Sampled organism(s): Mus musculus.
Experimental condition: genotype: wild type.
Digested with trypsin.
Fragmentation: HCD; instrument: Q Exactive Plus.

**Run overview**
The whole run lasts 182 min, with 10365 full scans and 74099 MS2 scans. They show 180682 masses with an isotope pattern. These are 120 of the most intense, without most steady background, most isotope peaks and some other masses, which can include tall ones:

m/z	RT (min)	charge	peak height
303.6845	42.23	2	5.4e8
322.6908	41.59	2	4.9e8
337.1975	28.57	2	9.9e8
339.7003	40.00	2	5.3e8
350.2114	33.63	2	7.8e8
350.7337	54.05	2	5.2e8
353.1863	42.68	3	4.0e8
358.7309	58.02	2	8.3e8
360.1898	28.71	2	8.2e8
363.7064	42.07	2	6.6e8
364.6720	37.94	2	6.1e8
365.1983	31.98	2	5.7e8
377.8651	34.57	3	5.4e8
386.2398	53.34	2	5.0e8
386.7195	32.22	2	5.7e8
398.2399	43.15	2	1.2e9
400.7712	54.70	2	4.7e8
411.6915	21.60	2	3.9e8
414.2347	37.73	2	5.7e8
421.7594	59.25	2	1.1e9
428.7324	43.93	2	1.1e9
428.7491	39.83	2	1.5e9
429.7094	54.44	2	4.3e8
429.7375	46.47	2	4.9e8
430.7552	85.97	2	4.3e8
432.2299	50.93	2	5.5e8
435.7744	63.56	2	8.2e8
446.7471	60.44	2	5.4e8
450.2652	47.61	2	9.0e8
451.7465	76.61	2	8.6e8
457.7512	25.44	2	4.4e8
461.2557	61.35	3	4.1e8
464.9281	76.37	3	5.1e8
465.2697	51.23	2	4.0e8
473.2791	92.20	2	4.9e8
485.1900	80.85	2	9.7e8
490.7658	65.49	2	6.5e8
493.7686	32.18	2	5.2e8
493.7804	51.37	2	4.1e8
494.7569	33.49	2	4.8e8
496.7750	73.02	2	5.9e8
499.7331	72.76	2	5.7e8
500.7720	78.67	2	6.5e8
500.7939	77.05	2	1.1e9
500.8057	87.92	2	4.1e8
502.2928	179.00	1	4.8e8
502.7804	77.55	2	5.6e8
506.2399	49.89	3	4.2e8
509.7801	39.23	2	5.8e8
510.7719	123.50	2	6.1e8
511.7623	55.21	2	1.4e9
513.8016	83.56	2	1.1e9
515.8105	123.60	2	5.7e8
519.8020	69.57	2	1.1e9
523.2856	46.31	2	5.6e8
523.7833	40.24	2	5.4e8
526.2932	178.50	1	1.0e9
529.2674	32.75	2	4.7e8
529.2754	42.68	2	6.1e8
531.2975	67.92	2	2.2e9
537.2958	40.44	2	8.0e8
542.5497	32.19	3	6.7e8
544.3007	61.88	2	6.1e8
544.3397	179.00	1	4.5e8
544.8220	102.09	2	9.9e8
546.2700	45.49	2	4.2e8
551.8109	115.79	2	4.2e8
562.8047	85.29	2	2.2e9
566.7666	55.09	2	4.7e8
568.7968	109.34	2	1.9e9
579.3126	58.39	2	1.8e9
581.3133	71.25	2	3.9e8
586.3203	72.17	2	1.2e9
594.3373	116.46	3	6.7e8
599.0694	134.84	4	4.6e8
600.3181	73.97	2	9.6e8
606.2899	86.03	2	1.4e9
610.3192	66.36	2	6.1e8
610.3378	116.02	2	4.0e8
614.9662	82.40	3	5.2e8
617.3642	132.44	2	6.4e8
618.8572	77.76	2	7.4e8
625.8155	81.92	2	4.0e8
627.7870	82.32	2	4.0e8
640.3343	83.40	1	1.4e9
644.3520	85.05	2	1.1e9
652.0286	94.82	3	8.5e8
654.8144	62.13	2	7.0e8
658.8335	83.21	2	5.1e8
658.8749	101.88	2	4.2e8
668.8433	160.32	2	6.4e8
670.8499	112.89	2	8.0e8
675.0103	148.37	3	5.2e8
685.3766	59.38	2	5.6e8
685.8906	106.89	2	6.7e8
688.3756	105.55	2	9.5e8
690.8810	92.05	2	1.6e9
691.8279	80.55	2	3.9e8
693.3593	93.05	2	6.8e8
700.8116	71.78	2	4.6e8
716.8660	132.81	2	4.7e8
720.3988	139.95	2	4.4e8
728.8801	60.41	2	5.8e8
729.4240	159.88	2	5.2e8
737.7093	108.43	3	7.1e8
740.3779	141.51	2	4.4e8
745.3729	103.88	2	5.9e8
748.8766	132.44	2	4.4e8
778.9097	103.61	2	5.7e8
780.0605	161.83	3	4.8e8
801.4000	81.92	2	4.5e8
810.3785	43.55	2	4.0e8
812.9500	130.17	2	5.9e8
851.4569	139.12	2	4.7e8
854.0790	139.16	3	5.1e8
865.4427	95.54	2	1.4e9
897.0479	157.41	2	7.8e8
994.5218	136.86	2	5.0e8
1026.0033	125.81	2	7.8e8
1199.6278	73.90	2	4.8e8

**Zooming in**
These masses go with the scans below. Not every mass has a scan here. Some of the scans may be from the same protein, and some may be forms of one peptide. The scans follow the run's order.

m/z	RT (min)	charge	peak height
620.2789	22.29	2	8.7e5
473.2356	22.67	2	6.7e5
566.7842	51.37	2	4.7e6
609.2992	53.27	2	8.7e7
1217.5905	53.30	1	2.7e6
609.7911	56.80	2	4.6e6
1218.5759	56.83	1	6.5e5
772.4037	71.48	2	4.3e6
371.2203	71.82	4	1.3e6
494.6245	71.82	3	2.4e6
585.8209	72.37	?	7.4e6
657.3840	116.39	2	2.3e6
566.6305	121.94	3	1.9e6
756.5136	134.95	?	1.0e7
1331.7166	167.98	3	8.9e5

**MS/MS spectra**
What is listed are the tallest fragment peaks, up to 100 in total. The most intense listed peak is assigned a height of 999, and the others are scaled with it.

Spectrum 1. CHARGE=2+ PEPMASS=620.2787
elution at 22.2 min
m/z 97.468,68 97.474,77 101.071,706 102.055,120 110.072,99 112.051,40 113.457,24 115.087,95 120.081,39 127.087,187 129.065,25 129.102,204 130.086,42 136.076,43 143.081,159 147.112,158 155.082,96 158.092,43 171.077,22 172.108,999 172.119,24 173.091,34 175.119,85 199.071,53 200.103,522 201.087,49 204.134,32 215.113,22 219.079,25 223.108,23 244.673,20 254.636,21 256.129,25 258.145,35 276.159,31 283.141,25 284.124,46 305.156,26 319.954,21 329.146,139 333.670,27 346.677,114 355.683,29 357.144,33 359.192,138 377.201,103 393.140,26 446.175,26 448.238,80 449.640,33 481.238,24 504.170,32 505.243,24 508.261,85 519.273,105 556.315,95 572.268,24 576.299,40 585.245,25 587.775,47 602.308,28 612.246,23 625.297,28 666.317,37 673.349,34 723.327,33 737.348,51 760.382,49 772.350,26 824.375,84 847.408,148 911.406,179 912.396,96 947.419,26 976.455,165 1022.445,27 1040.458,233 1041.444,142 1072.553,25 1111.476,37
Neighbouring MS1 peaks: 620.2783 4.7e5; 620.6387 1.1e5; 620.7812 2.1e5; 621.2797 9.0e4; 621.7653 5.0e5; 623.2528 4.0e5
Top candidate: [Carbamidomethyl]-AAESSAM[Oxidation]AATEK [0.85]; else something else [0.15]
Source protein: NADH dehydrogenase [ubiquinone] 1 alpha subcomplex subunit 7 (Ndufa7, Q9Z1P6)
Fragment ions: 101.071 a1 | 102.055 imm E | 115.087 internal AA-CO | 129.065 b1 | 129.102 y1-H2O | 130.086 y1-NH3 | 143.081 internal AA | 147.112 y1 | 155.082 internal AT-H2O | 172.108 a2 | 173.091 internal AT | 200.103 b2 | 201.087 internal AE | 219.079 internal AM[Oxidation] | 258.145 y2-H2O | 276.159 y2 | 329.146 b3 | 359.192 y3-H2O | 377.201 y3 | 393.140 internal SSAM[Oxidation] | 448.238 y4 | 519.273 y5 | 602.308 y6-CH4SO | 666.317 y6 | 673.349 y7-CH4SO | 737.348 y7 | 760.382 y8-CH4SO | 824.375 y8 | 847.408 y9-CH4SO | 911.406 y9 | 976.455 y10-CH4SO | 1022.445 y10-H2O | 1040.458 y10 | 1111.476 y11

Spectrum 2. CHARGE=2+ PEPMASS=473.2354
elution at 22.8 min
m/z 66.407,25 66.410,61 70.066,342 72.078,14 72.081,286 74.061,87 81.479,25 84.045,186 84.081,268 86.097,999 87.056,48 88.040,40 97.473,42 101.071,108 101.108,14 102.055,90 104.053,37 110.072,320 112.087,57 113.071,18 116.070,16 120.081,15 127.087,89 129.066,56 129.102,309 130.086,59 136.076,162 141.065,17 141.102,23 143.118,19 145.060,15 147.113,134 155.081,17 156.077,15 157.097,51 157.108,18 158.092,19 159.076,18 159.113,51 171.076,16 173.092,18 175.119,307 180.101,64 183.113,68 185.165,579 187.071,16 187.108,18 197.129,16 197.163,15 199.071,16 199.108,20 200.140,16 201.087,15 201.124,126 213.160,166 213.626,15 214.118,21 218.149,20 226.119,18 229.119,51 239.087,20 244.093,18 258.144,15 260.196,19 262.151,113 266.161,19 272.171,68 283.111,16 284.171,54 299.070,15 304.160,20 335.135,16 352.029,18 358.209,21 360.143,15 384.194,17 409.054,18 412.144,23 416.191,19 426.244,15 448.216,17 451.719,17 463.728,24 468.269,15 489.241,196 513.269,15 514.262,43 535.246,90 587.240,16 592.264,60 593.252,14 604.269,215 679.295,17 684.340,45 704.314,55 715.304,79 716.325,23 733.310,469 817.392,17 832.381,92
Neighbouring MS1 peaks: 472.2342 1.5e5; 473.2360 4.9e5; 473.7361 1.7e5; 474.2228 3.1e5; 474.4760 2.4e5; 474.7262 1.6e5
Top candidate: IVEN[Deamidated]GQER [0.99]
Source protein: DnaJ homolog subfamily B member 6 (Dnajb6, O54946) (or a close relative)
Fragment ions: 72.081 imm V | 84.045 imm E-H2O | 86.097 imm L/I | 101.071 imm Q | 102.055 imm E | 112.087 imm R-NH3 | 157.108 y1-H2O | 158.092 y1-NH3 | 175.119 y1 | 185.165 a2 | 201.124 internal VE-CO | 213.160 b2 | 229.119 internal VE | 304.160 y2 | 489.241 y4 | 587.240 y5-NH3 | 604.269 y5 | 715.304 y6-H2O | 733.310 y6 | 832.381 y7

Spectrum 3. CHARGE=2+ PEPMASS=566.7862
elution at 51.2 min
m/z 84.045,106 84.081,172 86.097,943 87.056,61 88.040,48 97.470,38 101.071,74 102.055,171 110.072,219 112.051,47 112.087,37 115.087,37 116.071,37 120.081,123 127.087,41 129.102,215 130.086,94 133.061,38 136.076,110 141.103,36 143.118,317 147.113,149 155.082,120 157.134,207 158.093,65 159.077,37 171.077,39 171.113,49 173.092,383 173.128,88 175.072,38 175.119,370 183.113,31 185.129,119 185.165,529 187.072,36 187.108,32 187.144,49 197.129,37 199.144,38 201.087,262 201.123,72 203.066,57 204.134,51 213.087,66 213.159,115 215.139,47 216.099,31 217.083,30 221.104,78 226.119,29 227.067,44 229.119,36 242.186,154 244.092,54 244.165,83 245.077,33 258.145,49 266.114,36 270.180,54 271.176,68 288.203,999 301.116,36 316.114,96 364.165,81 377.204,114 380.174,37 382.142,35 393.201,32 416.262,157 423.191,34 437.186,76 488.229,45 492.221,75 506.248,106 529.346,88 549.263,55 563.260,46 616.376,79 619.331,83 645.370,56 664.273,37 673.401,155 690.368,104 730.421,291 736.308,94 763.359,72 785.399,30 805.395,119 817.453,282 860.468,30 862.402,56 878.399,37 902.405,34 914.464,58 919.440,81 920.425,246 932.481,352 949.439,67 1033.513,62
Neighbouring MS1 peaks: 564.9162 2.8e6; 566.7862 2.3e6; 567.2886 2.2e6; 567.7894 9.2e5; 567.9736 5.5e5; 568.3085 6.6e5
Top candidate: AEDSGGSLGALR [0.99]
Source protein: RasGAP-activating-like protein 1 (Rasal1, Q9Z268)
Fragment ions: 84.045 imm E-H2O | 86.097 imm L/I | 88.040 imm D | 102.055 imm E | 112.087 imm R-NH3 | 143.118 internal LG-CO | 157.134 internal AL-CO | 158.093 y1-NH3 | 171.113 internal LG | 173.092 a2 | 173.128 internal SL-CO | 175.072 internal DS-CO | 175.119 y1 | 183.113 internal SL-H2O | 185.129 internal AL | 201.087 b2 | 201.123 internal SL | 203.066 internal DS | 217.083 internal ED-CO | 227.067 internal ED-H2O | 245.077 internal ED | 258.145 internal GSL | 271.176 y2-NH3 | 288.203 y2 | 316.114 b3 | 416.262 y4 | 529.346 y5 | 616.376 y6 | 673.401 y7 | 730.421 y8 | 817.453 y9 | 914.464 y10-H2O | 932.481 y10

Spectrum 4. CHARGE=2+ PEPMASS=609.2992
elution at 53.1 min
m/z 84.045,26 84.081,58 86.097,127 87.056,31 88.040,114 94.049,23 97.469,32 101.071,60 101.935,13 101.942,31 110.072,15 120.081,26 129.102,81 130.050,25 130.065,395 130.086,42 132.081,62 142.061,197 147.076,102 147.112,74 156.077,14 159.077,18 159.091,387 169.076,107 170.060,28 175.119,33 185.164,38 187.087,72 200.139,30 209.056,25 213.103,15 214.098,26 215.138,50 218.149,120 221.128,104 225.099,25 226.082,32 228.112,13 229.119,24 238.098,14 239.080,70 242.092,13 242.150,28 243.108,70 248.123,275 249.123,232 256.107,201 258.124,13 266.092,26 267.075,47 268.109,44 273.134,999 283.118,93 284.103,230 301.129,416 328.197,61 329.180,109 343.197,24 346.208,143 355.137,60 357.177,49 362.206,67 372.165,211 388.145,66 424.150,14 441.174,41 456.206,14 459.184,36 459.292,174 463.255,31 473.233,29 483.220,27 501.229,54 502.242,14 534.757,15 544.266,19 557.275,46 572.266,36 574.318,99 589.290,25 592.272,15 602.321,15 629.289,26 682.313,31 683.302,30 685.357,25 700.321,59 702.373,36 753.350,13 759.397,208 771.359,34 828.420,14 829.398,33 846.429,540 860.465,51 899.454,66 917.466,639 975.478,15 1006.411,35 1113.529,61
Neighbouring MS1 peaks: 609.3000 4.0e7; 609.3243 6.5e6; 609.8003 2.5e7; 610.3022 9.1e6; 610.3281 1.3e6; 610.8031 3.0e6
Top candidate: NWASGQDLQAK [0.99]
Source protein: NADH dehydrogenase [ubiquinone] 1 alpha subcomplex subunit 7 (Ndufa7, Q9Z1P6)
Fragment ions: 84.045 imm Q-NH3 | 84.081 imm K-NH3 | 86.097 imm L/I | 87.056 a1 | 88.040 imm D | 101.071 imm Q | 129.102 y1-H2O | 130.086 y1-NH3 | 147.112 y1 | 159.077 internal AS | 159.091 imm W | 200.139 y2-H2O | 218.149 y2 | 229.119 internal DL | 242.150 internal LQ | 258.124 internal WA | 273.134 a2 | 283.118 b2-H2O | 284.103 b2-NH3 | 301.129 b2 | 328.197 y3-H2O | 329.180 y3-NH3 | 346.208 y3 | 355.137 b3-NH3 | 357.177 internal QDL | 372.165 b3 | 388.145 internal SGQD | 459.292 y4 | 574.318 y5 | 702.373 y6 | 759.397 y7 | 828.420 y8-H2O | 829.398 y8-NH3 | 846.429 y8 | 899.454 y9-H2O | 917.466 y9

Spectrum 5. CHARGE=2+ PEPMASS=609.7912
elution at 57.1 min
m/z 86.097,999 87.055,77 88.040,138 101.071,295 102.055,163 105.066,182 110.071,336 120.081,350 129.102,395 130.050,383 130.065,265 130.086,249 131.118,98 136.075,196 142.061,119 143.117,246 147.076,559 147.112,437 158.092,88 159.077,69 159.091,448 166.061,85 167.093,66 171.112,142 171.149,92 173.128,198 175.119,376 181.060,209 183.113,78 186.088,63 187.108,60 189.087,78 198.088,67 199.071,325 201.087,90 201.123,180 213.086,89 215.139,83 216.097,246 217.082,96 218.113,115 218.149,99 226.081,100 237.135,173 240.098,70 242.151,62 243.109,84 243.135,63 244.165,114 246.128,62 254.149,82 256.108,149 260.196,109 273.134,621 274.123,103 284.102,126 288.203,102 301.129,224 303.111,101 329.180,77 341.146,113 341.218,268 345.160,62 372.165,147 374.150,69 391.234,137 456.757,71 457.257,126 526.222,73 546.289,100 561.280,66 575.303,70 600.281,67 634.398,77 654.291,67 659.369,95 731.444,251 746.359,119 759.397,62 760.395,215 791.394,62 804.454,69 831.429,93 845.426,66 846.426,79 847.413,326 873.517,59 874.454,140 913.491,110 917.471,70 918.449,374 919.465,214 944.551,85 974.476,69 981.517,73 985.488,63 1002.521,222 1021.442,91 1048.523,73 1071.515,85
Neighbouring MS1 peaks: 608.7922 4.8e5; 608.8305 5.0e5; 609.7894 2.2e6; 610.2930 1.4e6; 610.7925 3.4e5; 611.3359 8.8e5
Relative to scan 4, this peptide measures about 0.98 Da heavier. Recurring here: that scan's b2, b3, y1 and y2. Shifted by that mass: scan 4's y5 to 575.303, y8 to 847.413, y9 to 918.449.
Top candidate: NWASGQDLQ[Deamidated]AK [0.85]; else NWASGQ[Deamidated]DLQAK [0.05]
The site of the modification is ambiguous.
Source protein: NADH dehydrogenase [ubiquinone] 1 alpha subcomplex subunit 7 (Ndufa7, Q9Z1P6)
Fragment ions (best match): 86.097 imm L/I | 87.055 a1 | 88.040 imm D | 101.071 imm Q | 129.102 y1-H2O | 130.086 y1-NH3 | 147.112 y1 | 159.091 imm W | 198.088 internal ASG-H2O | 201.123 y2-NH3 | 216.097 internal ASG | 218.149 y2 | 273.134 a2 | 284.102 b2-NH3 | 301.129 b2 | 329.180 y3-H2O | 372.165 b3 | 575.303 y5 | 847.413 y8 | 918.449 y9

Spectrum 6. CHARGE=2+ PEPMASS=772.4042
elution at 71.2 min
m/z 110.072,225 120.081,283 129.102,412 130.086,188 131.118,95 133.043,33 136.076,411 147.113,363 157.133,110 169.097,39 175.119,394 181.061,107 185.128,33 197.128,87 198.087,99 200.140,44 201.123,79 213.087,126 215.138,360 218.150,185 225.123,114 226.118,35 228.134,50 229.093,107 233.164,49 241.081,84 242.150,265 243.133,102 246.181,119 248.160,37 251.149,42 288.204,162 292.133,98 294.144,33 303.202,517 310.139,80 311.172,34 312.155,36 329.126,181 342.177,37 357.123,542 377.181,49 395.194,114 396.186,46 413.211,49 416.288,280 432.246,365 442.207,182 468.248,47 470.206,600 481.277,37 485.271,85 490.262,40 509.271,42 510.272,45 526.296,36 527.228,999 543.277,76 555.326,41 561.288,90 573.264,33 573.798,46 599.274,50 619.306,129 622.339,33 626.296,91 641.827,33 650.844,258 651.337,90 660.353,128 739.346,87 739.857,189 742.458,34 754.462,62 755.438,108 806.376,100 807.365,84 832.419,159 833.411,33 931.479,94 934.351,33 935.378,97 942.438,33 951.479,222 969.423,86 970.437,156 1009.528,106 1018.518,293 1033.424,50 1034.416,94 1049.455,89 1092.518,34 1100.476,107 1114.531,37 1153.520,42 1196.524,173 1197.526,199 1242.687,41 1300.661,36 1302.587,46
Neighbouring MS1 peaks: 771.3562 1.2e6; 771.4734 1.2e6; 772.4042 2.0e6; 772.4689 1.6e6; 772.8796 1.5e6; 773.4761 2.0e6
Top candidate: ALNNLSVNVENQTK [0.90]
Source protein: Armadillo repeat-containing protein 10 (Armc10, Q9D0L7)
Fragment ions: 129.102 y1-H2O | 130.086 y1-NH3 | 147.113 y1 | 157.133 a2 | 185.128 b2 | 248.160 y2 | 396.186 b4-NH3 | 413.211 b4 | 490.262 y4 | 509.271 b5-NH3 | 526.296 b5 | 619.306 y5 | 832.419 y7 | 931.479 y8 | 1018.518 y9

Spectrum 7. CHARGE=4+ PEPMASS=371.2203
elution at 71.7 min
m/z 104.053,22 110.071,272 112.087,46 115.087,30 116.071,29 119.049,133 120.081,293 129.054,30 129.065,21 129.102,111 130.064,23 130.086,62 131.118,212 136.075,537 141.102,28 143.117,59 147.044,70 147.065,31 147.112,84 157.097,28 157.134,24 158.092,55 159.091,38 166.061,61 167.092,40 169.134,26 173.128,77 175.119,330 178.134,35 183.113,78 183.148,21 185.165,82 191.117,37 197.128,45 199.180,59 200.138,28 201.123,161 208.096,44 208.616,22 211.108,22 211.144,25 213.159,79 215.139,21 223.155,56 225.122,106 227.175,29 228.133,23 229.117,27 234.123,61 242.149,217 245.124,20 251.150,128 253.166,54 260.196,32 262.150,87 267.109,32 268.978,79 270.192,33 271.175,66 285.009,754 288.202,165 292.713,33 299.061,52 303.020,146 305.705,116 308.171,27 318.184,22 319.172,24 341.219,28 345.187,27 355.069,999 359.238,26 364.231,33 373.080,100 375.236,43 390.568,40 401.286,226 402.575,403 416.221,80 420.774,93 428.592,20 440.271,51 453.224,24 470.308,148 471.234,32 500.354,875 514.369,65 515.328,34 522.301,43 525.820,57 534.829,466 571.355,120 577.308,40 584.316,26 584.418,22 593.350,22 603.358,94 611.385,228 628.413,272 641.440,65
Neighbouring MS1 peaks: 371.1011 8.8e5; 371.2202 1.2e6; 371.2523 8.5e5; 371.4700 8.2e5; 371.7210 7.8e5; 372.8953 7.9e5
Top candidate: YLHEVLRPVISR [0.99]
Source protein: RasGAP-activating-like protein 1 (Rasal1, Q9Z268)
Fragment ions: 110.071 imm H | 112.087 imm R-NH3 | 136.075 imm Y | 158.092 y1-NH3 | 175.119 y1 | 245.124 y2-NH3 | 262.150 y2 | 364.231 y6²⁺ | 375.236 y3 | 402.575 y10³⁺ | 420.774 y7²⁺ | 440.271 y11³⁺ | 470.308 y8²⁺ | 525.820 y9-H2O²⁺ | 534.829 y9²⁺ | 571.355 y5 | 603.358 y10²⁺

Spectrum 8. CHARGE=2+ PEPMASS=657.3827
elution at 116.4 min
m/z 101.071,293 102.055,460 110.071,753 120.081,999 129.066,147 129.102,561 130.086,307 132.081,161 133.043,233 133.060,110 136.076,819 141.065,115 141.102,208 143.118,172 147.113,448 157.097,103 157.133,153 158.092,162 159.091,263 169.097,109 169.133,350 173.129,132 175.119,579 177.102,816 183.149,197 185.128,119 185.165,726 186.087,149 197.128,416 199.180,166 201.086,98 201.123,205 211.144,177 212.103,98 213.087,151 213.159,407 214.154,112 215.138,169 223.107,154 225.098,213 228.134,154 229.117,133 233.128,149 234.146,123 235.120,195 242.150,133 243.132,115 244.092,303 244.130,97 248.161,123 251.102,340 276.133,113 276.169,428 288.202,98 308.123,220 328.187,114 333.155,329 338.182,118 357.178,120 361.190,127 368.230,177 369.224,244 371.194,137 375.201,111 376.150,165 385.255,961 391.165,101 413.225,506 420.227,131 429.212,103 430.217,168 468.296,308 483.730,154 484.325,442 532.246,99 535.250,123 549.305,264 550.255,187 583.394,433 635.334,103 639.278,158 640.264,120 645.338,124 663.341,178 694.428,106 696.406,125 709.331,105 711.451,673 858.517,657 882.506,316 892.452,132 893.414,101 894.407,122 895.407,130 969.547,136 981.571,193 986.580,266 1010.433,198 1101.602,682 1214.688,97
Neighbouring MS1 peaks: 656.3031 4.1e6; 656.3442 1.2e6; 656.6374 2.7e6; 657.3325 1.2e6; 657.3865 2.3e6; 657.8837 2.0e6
Top candidate: VLDQFQVVPLR [0.99]
Source protein: VPS10 domain-containing receptor SorCS2 (Sorcs2, Q9EPR5)
Fragment ions: 101.071 imm Q | 120.081 imm F | 158.092 y1-NH3 | 175.119 y1 | 185.165 a2 | 213.159 b2 | 288.202 y2 | 328.187 b3 | 357.178 internal LDQ | 368.230 y3-NH3 | 375.201 internal FQV | 385.255 y3 | 484.325 y4 | 583.394 y5 | 694.428 y6-NH3 | 711.451 y6 | 858.517 y7 | 969.547 y8-NH3 | 986.580 y8 | 1101.602 y9 | 1214.688 y10

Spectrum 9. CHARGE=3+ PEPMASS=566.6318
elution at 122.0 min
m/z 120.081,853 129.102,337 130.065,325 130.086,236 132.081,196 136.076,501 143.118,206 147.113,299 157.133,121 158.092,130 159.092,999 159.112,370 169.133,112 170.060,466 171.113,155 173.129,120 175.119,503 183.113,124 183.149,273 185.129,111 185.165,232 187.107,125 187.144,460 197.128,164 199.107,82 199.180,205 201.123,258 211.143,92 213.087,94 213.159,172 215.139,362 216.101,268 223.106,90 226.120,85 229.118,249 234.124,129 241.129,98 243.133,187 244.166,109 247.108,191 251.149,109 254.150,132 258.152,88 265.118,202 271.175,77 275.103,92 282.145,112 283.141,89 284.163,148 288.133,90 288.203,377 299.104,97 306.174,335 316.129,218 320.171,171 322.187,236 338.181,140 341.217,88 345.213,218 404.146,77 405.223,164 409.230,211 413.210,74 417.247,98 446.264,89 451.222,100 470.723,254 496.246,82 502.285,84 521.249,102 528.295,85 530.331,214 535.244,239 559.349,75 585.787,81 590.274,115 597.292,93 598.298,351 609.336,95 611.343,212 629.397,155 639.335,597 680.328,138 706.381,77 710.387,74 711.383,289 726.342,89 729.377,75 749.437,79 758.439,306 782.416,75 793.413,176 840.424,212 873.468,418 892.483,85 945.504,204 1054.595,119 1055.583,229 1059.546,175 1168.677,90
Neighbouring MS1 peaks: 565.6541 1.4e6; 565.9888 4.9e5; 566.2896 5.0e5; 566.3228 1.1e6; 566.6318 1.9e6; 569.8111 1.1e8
Top candidate: TRFPHWDEVLELR [0.99]
Source protein: RasGAP-activating-like protein 1 (Rasal1, Q9Z268)
Fragment ions: 120.081 imm F | 158.092 y1-NH3 | 159.092 imm W | 175.119 y1 | 241.129 b2-NH3 | 258.152 b2 | 271.175 y2-NH3 | 288.203 y2 | 320.171 b5²⁺ | 405.223 b3 | 413.210 b6²⁺ | 417.247 y3 | 470.723 b7²⁺ | 530.331 y4 | 535.244 b8²⁺ | 611.343 a5 | 629.397 y5 | 639.335 b5 | 758.439 y6 | 873.468 y7 | 1059.546 y8

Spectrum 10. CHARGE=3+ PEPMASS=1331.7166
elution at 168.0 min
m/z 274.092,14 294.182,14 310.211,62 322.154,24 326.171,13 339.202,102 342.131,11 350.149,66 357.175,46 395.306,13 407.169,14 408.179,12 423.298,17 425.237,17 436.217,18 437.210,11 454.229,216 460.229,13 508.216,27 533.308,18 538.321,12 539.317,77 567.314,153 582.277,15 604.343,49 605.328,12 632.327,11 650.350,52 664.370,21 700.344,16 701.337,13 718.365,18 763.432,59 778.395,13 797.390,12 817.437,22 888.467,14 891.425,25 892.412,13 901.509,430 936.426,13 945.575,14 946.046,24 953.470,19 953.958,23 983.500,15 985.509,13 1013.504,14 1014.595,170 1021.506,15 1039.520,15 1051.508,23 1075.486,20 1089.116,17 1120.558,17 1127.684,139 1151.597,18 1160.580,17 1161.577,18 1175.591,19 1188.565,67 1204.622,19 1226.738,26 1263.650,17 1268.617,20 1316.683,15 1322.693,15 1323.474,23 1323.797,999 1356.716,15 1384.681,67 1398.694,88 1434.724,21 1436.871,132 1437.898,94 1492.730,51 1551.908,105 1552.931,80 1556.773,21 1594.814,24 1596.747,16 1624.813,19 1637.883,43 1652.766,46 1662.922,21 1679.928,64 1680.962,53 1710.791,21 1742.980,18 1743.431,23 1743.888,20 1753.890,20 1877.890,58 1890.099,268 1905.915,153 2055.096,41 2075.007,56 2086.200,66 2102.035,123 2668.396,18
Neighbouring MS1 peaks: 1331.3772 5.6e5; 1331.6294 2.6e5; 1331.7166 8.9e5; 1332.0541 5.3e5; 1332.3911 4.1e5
Top candidate: YWGTPIPIVHC[Carbamidomethyl]PAC[Carbamidomethyl]GPVPVPLQDLPVILPSIASLTGR with an M+2 precursor [0.50]; else YWGTPIPIVHC[Carbamidomethyl]PAC[Carbamidomethyl]GPVPVPLQ[Deamidated]DLPVILPSIASLTGR with an M+1 precursor [0.50]
Deamidation and a 13C precursor both add about 1 Da.
Source protein: Probable leucine--tRNA ligase, mitochondrial (Lars2, Q8VDC0)
Fragment ions (best match): 294.182 internal PVP | 310.211 internal PIV | 322.154 a2 | 326.171 internal DLP | 339.202 internal PLQ | 350.149 b2 | 357.175 internal LQD | 407.169 b3 | 423.298 internal IPIV | 425.237 internal DLPV | 454.229 internal PLQD | 508.216 b4 | 533.308 y5 | 567.314 internal PLQDL | 604.343 y6 | 650.350 internal PVPLQD | 664.370 internal PLQDLP | 700.344 b6-H2O | 718.365 b6 | 797.390 b7-H2O | 901.509 y9 | 945.575 y18²⁺ | 953.470 b17²⁺ | 1014.595 y10 | 1051.508 b19²⁺ | 1127.684 y11 | 1226.738 y12 | 1323.797 y13 | 1436.871 y14 | 1492.730 b13 | 1551.908 y15 | 1637.883 b30²⁺ | 1652.766 b14 | 1662.922 y16-NH3 | 1890.099 y18 | 1905.915 b17 | 2086.200 y20 | 2102.035 b19

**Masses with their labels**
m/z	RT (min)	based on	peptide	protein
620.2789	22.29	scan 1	[Carbamidomethyl]-AAESSAM[Oxidation]AATEK	Ndufa7
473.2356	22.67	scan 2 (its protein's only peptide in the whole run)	IVEN[Deamidated]GQER	Dnajb6 (or a close relative) (rests on one peptide)
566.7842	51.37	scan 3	AEDSGGSLGALR	Rasal1
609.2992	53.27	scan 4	NWASGQDLQAK	Ndufa7
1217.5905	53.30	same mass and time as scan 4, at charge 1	NWASGQDLQAK	Ndufa7
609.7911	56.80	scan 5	NWASGQDLQ[Deamidated]AK (site uncertain)	Ndufa7
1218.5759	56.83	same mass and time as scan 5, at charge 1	NWASGQDLQ[Deamidated]AK (site uncertain)	Ndufa7
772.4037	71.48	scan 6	ALNNLSVNVENQTK	Armc10
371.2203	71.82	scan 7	YLHEVLRPVISR	Rasal1
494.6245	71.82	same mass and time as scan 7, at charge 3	YLHEVLRPVISR	Rasal1
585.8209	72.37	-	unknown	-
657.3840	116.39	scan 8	VLDQFQVVPLR	Sorcs2
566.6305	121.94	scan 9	TRFPHWDEVLELR	Rasal1
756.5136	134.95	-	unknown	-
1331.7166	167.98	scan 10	YWGTPIPIVHC[Carbamidomethyl]PAC[Carbamidomethyl]GPVPVPLQDLPVILPSIASLTGR with an M+2 precursor (uncertain)	Lars2

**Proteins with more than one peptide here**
- Scans 1, 4 and 5: 2 peptides of NADH dehydrogenase [ubiquinone] 1 alpha subcomplex subunit 7 (Ndufa7, Q9Z1P6). These scans cover residues 13-23 and 81-92 of its 113 residues.
- Scans 3, 7 and 9: 3 peptides of RasGAP-activating-like protein 1 (Rasal1, Q9Z268). These scans cover residues 175-187, 239-250 and 361-372 of its 799 residues.